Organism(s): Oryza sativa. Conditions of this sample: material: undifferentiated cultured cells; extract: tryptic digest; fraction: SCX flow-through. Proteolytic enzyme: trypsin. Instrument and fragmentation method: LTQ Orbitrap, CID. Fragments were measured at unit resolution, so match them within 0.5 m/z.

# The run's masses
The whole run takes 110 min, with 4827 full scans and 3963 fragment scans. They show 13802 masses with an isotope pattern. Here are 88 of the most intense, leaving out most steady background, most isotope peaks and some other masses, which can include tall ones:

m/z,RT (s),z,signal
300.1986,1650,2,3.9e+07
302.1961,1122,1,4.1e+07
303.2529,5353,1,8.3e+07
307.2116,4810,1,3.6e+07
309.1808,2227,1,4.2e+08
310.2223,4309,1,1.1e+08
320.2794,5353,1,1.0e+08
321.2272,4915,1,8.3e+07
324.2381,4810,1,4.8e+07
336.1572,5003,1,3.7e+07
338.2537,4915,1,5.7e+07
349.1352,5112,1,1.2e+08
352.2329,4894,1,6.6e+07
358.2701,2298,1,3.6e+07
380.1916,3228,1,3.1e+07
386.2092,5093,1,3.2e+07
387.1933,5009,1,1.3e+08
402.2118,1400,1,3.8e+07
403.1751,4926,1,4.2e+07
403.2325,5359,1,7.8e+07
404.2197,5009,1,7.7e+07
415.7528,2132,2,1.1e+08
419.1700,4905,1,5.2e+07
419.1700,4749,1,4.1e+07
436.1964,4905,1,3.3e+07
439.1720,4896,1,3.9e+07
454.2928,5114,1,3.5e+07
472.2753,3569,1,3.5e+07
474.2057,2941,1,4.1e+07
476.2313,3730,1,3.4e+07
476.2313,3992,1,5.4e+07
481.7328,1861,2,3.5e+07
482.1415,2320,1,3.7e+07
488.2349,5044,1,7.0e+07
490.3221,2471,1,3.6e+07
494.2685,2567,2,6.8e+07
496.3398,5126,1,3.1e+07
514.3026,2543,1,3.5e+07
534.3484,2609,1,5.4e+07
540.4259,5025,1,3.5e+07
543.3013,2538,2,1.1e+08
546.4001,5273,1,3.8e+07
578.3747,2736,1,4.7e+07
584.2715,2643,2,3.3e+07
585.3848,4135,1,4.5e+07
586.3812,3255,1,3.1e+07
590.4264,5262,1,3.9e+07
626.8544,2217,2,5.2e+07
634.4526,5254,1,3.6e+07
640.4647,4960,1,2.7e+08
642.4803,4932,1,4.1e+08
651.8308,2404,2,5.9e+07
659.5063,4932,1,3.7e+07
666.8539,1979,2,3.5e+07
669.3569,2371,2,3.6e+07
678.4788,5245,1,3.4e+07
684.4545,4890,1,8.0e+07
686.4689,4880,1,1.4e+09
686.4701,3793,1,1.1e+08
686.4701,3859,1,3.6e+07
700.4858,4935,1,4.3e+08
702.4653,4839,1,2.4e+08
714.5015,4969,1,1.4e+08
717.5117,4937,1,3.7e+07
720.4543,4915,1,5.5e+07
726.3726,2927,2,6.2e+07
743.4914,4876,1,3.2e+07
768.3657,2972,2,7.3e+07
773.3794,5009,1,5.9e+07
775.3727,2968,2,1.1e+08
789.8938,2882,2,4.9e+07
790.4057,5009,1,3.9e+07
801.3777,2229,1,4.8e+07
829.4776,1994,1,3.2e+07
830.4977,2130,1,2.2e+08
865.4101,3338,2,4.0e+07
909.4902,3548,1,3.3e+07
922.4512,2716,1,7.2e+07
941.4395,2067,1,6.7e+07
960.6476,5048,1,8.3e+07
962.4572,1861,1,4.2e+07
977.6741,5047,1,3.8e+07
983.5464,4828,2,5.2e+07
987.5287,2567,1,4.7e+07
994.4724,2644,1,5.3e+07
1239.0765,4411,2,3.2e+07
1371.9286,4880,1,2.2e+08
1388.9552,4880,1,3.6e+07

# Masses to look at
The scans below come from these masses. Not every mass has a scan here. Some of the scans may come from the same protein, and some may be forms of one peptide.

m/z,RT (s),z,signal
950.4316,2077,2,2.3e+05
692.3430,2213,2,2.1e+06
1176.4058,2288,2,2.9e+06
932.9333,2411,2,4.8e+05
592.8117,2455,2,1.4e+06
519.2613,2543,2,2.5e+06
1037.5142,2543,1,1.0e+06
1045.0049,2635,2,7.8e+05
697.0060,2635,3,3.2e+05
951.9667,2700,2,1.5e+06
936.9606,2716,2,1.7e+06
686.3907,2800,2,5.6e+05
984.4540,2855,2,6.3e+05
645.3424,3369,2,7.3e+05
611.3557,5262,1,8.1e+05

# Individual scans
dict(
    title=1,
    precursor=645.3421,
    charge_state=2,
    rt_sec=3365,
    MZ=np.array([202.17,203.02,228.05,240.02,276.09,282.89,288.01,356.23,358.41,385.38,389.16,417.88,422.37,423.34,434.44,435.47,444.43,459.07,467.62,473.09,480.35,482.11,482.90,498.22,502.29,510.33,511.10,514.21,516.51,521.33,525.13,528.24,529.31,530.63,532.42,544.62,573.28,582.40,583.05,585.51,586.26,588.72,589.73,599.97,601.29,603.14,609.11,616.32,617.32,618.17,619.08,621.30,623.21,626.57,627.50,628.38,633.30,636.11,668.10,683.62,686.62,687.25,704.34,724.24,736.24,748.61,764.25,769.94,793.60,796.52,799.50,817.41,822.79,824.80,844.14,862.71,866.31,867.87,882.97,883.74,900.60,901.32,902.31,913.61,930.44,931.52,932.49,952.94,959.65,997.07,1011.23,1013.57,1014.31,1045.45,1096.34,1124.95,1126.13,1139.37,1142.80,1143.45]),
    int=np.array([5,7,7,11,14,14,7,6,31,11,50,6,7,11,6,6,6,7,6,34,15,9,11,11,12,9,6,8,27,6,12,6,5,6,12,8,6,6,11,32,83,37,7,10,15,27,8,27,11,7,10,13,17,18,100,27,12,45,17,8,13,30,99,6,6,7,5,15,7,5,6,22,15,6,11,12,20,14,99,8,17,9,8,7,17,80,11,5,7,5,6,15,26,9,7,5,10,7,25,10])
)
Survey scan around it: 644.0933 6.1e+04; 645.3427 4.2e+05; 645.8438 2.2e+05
Peptide: [Acetyl]-ANMNITTILEK
Conf.: 0.99
Competing matches: n/a
Protein: Cullin-associated NEDD8-dissociated protein 1 (Os02g0167700, B9F386)
Explained peaks: 228.05 is b_2, 276.09 is y_2, 389.16 is y_3, 473.09 is b_4, 502.29 is y_4, 586.26 is b_5, 588.72 is y_10²⁺, 636.11 is prec-H2O²⁺, 687.25 is b_6, 704.34 is y_6, 799.50 is y_7-H2O, 817.41 is y_7, 901.32 is b_8, 931.52 is y_8, 932.49 is y_8 isotope, 1014.31 is b_9, 1045.45 is y_9-NH3, 1143.45 is b_10

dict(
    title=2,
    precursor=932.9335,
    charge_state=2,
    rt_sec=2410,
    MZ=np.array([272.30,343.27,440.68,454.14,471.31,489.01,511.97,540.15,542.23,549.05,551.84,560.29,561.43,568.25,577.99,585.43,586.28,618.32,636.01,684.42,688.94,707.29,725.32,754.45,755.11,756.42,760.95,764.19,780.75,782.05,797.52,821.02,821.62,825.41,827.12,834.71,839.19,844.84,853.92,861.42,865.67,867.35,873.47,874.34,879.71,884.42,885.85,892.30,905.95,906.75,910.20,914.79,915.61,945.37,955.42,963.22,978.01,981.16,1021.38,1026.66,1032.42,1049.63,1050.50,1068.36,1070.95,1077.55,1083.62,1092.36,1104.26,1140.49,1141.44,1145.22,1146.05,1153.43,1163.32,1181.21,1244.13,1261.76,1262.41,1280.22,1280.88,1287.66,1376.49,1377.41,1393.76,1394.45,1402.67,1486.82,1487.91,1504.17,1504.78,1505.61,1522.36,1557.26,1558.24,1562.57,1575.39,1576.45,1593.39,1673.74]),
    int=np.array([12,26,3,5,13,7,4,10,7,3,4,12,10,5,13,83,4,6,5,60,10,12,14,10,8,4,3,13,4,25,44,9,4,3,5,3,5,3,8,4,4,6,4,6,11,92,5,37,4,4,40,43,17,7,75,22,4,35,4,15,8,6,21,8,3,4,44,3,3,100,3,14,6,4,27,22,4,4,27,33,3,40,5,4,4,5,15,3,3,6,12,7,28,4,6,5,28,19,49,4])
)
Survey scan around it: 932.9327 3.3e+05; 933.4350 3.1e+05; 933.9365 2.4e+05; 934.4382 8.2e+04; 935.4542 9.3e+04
Peptide: ASGSC[Carbamidomethyl]DFGGAASIVNQAPR
Conf.: 0.99
Competing matches: n/a
Protein: Beta-1,3-glucanase (OJ1058_A12.142, B9FXP4)
Explained peaks: 272.30 is y_2, 343.27 is y_3, 454.14 is y_4-NH3, 471.31 is y_4, 542.23 is y_11²⁺, 568.25 is y_5-NH3, 577.99 is b_6, 585.43 is y_5, 586.28 is y_5 isotope, 684.42 is y_6, 707.29 is b_7-H2O, 725.32 is b_7, 764.19 is b_8-H2O, 782.05 is b_8 or y_15²⁺, 797.52 is y_7, 821.02 is b_9-H2O, 825.41 is y_16²⁺, 839.19 is b_9, 853.92 is y_17²⁺, 867.35 is y_8-NH3, 884.42 is y_8, 892.30 is b_10-H2O, 910.20 is b_10, 955.42 is y_9, 963.22 is b_11-H2O, 981.16 is b_11, 1026.66 is y_10, 1068.36 is b_12, 1083.62 is y_11, 1140.49 is y_12, 1141.44 is y_12 isotope, 1153.43 is a_13, 1163.32 is b_13-H2O, 1181.21 is b_13, 1262.41 is b_14-H2O, 1280.22 is b_14, 1287.66 is y_13, 1376.49 is b_15-H2O, 1394.45 is b_15, 1402.67 is y_14, 1522.36 is b_16, 1562.57 is y_15, 1575.39 is b_17-H2O, 1576.45 is b_17-H2O isotope, 1593.39 is b_17, 1673.74 is b_18-NH3

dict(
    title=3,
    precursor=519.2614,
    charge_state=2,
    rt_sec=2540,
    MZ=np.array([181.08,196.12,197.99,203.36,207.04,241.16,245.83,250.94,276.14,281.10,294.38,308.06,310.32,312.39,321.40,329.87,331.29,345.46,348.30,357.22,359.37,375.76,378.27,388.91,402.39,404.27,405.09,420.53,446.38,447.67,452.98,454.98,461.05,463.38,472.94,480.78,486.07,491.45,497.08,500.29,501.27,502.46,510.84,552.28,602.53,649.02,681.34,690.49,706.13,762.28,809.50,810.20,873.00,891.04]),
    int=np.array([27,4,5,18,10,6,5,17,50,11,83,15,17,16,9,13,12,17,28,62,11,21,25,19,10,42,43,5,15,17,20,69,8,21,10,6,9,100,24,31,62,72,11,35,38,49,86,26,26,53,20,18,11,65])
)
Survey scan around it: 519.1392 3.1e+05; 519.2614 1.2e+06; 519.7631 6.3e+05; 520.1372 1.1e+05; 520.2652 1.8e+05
Peptide: [Acetyl]-SVQEYLEK
Conf.: 0.99
Competing matches: n/a
Protein: phosphopyruvate hydratase (OJ1364E02.5, Q10NL0)
Explained peaks: 276.14 is y_2, 357.22 is b_3, 405.09 is y_6²⁺, 454.98 is y_7²⁺, 486.07 is b_4, 552.28 is y_4, 681.34 is y_5, 762.28 is b_6, 809.50 is y_6

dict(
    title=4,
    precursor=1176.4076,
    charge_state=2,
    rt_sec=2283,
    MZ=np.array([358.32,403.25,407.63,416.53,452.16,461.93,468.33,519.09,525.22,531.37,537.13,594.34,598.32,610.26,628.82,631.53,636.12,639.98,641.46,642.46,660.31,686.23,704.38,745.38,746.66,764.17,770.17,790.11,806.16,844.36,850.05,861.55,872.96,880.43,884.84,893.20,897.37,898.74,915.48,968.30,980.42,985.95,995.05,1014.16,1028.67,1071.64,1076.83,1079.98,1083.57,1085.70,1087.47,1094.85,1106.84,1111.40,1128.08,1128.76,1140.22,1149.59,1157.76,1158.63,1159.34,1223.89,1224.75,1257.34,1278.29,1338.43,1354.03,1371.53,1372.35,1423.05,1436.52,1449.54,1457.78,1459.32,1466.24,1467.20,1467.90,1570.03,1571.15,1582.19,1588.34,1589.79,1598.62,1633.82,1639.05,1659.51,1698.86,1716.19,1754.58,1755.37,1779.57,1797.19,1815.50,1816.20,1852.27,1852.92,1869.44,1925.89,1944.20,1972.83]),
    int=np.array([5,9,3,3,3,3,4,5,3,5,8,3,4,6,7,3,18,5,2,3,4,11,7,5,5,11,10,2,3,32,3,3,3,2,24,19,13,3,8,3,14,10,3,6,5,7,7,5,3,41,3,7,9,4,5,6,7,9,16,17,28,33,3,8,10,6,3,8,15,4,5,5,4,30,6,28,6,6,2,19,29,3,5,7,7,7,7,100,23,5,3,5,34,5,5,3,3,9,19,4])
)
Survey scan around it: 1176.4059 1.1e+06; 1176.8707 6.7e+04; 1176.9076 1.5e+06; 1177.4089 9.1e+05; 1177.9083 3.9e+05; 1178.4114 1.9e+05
Peptide: DYEEVGAESDENEDGDDGDEY
Conf.: 0.99
Competing matches: n/a
Protein: a variant or close relative of Tubulin alpha-2 chain (TUBA, Q53M52)
Explained peaks: 519.09 is b_4-H2O, 537.13 is b_4, 636.12 is b_5, 764.17 is b_7, 770.17 is y_7, 893.20 is b_8, 980.42 is b_9, 1014.16 is y_9, 1128.08 is y_10, 1257.34 is y_11, 1338.43 is b_12, 1372.35 is y_12, 1449.54 is b_13-H2O, 1459.32 is y_13, 1467.20 is b_13, 1582.19 is b_14, 1588.34 is y_14, 1659.51 is y_15, 1716.19 is y_16, 1754.58 is b_16, 1815.50 is y_17, 1869.44 is b_17

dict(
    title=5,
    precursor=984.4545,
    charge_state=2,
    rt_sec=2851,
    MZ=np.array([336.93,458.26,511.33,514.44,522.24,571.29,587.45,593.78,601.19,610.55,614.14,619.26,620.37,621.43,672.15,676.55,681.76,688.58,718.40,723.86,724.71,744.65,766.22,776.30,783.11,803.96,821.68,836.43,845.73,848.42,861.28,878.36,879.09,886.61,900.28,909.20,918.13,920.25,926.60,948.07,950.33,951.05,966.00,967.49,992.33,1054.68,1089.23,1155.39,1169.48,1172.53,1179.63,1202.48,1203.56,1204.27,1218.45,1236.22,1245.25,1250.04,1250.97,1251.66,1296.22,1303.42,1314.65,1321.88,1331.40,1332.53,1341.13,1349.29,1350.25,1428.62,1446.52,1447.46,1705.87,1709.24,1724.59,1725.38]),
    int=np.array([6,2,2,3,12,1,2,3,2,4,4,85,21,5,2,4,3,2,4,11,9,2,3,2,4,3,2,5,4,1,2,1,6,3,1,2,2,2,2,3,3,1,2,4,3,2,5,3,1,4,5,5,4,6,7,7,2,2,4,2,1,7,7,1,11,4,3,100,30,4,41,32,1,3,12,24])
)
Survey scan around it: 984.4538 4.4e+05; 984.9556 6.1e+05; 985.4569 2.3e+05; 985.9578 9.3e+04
Peptide: DYGGEPFINGEAVPYDPK
Conf.: 0.99
Competing matches: n/a
Protein: Os09g0509000 protein (Os09g0509000, Q0J0H6)
Explained peaks: 522.24 is y_4 or b_5, 619.26 is y_5 or b_6, 718.40 is y_6, 723.86 is y_13²⁺, 766.22 is b_7, 879.09 is b_8, 1202.48 is y_11, 1203.56 is y_11 isotope, 1331.40 is b_13-H2O, 1349.29 is b_13 or y_12, 1446.52 is y_13 or b_14, 1724.59 is b_16

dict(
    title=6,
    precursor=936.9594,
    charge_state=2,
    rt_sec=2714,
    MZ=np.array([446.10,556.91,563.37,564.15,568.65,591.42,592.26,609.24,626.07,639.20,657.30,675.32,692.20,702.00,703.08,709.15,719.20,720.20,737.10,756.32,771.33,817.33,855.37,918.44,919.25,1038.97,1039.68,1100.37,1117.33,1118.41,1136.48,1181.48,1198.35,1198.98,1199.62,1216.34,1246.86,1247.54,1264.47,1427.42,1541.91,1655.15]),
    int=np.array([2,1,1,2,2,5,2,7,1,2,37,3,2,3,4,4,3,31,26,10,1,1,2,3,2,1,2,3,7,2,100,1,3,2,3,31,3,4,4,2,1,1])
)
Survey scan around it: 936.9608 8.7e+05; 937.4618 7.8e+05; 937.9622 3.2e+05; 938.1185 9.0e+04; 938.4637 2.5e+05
Peptide: C[Carbamidomethyl]GIN[Deamidated]YQPPSVVPGGDLAK
Conf.: 0.35
Competing matches: n/a
Protein: Tubulin alpha-2 chain (TUBA, Q53M52) (or a close relative), if the peptide is right
Explained peaks: 609.24 is b_5, 657.30 is y_7, 709.15 is a_6, 719.20 is b_6-H2O, 720.20 is b_6-NH3, 737.10 is b_6, 756.32 is y_8, 855.37 is y_9, 1100.37 is b_10-NH3, 1117.33 is b_10, 1136.48 is y_12, 1198.35 is b_11-H2O, 1216.34 is b_11, 1247.54 is y_13-NH3, 1264.47 is y_13, 1427.42 is b_14

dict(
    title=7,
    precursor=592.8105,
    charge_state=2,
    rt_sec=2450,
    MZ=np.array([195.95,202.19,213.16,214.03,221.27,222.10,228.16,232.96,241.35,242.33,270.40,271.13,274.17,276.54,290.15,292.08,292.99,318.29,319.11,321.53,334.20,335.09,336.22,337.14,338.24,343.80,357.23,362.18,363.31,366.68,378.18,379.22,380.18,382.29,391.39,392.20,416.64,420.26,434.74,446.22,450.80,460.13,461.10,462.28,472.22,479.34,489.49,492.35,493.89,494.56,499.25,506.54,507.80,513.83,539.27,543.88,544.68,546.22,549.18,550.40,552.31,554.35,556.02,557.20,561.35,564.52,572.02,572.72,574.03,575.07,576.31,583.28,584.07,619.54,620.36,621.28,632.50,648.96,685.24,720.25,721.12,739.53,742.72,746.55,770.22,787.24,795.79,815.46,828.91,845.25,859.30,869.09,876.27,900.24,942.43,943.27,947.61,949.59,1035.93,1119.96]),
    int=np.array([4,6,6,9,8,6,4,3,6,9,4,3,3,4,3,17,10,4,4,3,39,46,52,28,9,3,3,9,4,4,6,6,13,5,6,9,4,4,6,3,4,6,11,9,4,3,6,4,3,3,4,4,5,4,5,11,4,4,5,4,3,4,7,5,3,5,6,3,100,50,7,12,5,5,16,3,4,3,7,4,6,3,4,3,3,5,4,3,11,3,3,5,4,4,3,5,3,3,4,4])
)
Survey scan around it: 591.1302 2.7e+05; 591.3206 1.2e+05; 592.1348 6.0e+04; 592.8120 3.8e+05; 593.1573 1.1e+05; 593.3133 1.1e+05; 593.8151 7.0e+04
Peptide: unassigned

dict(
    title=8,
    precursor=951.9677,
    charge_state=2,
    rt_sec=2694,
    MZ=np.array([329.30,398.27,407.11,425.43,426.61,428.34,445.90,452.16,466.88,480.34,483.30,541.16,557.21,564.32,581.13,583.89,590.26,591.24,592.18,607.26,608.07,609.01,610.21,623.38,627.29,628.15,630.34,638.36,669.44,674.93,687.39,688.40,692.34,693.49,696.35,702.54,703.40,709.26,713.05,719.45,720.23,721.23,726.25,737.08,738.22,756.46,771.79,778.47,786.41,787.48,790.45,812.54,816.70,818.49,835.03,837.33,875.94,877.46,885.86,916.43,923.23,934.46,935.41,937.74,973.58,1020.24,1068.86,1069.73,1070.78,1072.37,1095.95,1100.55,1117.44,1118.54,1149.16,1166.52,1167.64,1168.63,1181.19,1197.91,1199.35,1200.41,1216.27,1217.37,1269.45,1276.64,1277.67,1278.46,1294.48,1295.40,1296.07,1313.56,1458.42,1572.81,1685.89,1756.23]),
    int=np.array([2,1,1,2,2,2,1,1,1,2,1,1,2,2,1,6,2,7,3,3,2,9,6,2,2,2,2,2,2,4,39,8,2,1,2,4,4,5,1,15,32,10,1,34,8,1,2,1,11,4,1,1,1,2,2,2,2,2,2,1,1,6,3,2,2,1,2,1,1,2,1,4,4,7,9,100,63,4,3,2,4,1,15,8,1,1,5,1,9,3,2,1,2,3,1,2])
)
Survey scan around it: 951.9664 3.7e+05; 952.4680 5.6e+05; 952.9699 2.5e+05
Peptide: C[Carbamidomethyl]GIN[Deamidated]YQPPSVVPSGDLAK
Conf.: 0.85
Competing matches: n/a
Protein: a variant or close relative of Tubulin alpha-2 chain (TUBA, Q53M52)
Explained peaks: 583.89 is y_12²⁺, 591.24 is b_5-H2O, 609.01 is b_5, 687.39 is y_7, 688.40 is y_7 isotope, 709.26 is a_6, 720.23 is b_6-NH3 or y_14-H2O²⁺, 737.08 is b_6, 738.22 is b_6 isotope, 786.41 is y_8, 787.48 is y_8 isotope, 1117.44 is b_10, 1166.52 is y_12, 1167.64 is y_12 isotope, 1199.35 is b_11-NH3, 1200.41 is b_11-NH3 isotope, 1216.27 is b_11, 1217.37 is b_11 isotope, 1277.67 is y_13-NH3, 1294.48 is y_13

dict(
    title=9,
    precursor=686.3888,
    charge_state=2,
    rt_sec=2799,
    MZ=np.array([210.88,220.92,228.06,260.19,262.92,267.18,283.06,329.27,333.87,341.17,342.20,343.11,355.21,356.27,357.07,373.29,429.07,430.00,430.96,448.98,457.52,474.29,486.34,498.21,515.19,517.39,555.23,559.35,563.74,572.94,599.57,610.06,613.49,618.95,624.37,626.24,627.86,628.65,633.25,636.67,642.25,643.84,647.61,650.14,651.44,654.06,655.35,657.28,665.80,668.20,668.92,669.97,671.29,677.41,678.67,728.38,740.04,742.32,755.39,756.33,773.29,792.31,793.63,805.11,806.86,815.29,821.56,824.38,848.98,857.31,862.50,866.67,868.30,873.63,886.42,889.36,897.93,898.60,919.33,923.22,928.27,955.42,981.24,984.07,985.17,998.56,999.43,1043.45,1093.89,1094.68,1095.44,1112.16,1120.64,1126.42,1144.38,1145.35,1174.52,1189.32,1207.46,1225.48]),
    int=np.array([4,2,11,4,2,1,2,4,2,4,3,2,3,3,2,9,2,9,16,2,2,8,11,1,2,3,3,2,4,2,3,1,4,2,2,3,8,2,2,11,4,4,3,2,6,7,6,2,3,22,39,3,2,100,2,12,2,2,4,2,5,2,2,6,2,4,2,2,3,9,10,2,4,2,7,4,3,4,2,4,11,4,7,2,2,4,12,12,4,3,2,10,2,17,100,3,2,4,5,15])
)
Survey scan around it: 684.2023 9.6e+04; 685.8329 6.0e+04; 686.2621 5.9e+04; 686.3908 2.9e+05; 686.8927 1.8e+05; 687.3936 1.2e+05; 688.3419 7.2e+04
Peptide: VQTDAEELLIIK
Conf.: 0.99
Competing matches: n/a
Protein: Protein CutA 1, chloroplastic (CUTA1, Q109R6)
Explained peaks: 210.88 is b_2-NH3, 228.06 is b_2, 260.19 is y_2, 355.21 is y_3-H2O, 373.29 is y_3, 486.34 is y_4, 515.19 is b_5, 626.24 is b_6-H2O, 627.86 is y_11-H2O²⁺, 636.67 is y_11²⁺, 677.41 is prec-H2O²⁺, 728.38 is y_6, 773.29 is b_7, 857.31 is y_7, 868.30 is b_8-H2O, 886.42 is b_8, 928.27 is y_8, 999.43 is b_9, 1043.45 is y_9, 1126.42 is y_10-H2O, 1144.38 is y_10, 1145.35 is y_10 isotope, 1207.46 is b_11-H2O, 1225.48 is b_11

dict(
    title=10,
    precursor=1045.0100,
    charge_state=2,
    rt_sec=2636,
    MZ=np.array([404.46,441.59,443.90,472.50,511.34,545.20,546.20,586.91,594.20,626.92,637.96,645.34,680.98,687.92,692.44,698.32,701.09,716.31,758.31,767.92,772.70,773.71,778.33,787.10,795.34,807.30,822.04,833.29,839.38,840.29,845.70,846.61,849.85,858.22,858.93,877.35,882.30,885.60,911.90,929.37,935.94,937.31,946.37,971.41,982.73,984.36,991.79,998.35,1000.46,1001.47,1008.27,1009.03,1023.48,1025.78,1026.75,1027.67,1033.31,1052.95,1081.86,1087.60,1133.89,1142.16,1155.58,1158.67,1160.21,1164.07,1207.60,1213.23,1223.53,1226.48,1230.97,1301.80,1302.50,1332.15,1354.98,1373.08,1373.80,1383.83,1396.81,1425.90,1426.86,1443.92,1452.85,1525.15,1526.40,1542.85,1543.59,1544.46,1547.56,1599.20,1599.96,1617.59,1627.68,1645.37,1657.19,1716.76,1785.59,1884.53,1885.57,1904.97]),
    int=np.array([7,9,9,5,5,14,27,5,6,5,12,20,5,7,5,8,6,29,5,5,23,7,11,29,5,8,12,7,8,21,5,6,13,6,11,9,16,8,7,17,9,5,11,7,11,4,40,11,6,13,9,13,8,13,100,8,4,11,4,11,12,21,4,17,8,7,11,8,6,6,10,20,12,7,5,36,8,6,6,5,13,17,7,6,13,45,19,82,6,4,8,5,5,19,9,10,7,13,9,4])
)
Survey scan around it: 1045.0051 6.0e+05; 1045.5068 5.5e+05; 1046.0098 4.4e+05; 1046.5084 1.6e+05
Peptide: [Acetyl]-SATAATPDSSASAAAAAVGGEVGK
Conf.: 0.99
Competing matches: n/a
Protein: peptidyl-tRNA hydrolase (Os04g0605200, Q7XNY2)
Explained peaks: 443.90 is b_5, 545.20 is b_6, 546.20 is y_6, 645.34 is y_7, 698.32 is y_8-H2O, 716.31 is y_8, 772.70 is y_18²⁺, 787.10 is y_9, 840.29 is y_10-H2O, 858.22 is y_10, 858.93 is y_20²⁺, 929.37 is y_11, 984.36 is b_11-H2O, 1000.46 is y_12, 1087.60 is y_13, 1158.67 is y_14, 1160.21 is b_13, 1302.50 is b_15, 1543.59 is b_18, 1544.46 is y_18, 1627.68 is y_19-H2O, 1716.76 is y_20

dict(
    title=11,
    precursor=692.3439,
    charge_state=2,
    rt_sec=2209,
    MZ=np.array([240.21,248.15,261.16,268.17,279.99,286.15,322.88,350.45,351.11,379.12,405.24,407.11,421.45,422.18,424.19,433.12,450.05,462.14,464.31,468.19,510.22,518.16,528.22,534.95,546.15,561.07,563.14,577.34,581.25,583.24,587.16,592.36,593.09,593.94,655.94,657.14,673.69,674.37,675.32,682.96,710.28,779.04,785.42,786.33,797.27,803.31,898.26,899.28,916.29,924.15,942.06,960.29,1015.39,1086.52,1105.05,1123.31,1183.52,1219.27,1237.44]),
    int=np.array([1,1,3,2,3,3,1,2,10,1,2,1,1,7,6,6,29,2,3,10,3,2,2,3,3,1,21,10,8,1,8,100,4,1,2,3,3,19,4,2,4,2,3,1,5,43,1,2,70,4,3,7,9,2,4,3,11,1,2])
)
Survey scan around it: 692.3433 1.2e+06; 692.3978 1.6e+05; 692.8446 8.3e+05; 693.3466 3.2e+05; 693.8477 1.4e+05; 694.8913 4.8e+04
Peptide: EAPAVIESYYNK
Conf.: 0.99
Competing matches: n/a
Protein: Uncharacterized protein (OsJ_02582, A2ZVC0)
Explained peaks: 261.16 is y_2, 279.99 is b_3-H2O, 351.11 is b_4-H2O, 424.19 is y_3, 450.05 is b_5-H2O or y_7-H2O²⁺, 468.19 is b_5, 563.14 is b_6-H2O, 581.25 is b_6, 587.16 is y_4, 592.36 is y_10²⁺, 657.14 is y_5-NH3, 674.37 is y_5, 675.32 is y_5 isotope, 710.28 is b_7, 797.27 is b_8, 803.31 is y_6, 899.28 is y_7-NH3, 916.29 is y_7, 960.29 is b_9, 1015.39 is y_8, 1123.31 is b_10, 1183.52 is y_10

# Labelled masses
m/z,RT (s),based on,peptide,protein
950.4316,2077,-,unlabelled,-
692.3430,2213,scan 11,EAPAVIESYYNK,Uncharacterized protein (A2ZVC0)
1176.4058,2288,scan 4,DYEEVGAESDENEDGDDGDEY,a variant or close relative of TUBA
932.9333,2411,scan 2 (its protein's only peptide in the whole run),ASGSC[Carbamidomethyl]DFGGAASIVNQAPR,"Beta-1,3-glucanase (B9FXP4) (rests on one peptide)"
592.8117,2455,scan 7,unlabelled,-
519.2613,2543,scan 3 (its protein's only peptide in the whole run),[Acetyl]-SVQEYLEK,phosphopyruvate hydratase (Q10NL0) (rests on one peptide)
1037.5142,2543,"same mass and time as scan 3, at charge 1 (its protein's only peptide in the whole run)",[Acetyl]-SVQEYLEK,phosphopyruvate hydratase (Q10NL0) (rests on one peptide)
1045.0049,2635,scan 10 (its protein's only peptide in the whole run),[Acetyl]-SATAATPDSSASAAAAAVGGEVGK,peptidyl-tRNA hydrolase (Q7XNY2) (rests on one peptide)
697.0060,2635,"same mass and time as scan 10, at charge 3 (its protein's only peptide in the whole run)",[Acetyl]-SATAATPDSSASAAAAAVGGEVGK,peptidyl-tRNA hydrolase (Q7XNY2) (rests on one peptide)
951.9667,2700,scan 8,C[Carbamidomethyl]GIN[Deamidated]YQPPSVVPSGDLAK,a variant or close relative of TUBA
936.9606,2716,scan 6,C[Carbamidomethyl]GIN[Deamidated]YQPPSVVPGGDLAK (only a guess),"TUBA (or a close relative), if the peptide is right"
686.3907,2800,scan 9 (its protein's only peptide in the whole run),VQTDAEELLIIK,CUTA1 (rests on one peptide)
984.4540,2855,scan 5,DYGGEPFINGEAVPYDPK,Os09g0509000 protein (Q0J0H6)
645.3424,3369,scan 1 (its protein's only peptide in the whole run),[Acetyl]-ANMNITTILEK,Cullin-associated NEDD8-dissociated protein 1 (B9F386) (rests on one peptide)
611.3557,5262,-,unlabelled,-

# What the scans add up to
- Scans 4 and 8: 2 peptides of Tubulin alpha-2 chain (TUBA, Q53M52) or of its close relatives. Scan 6 may belong here too.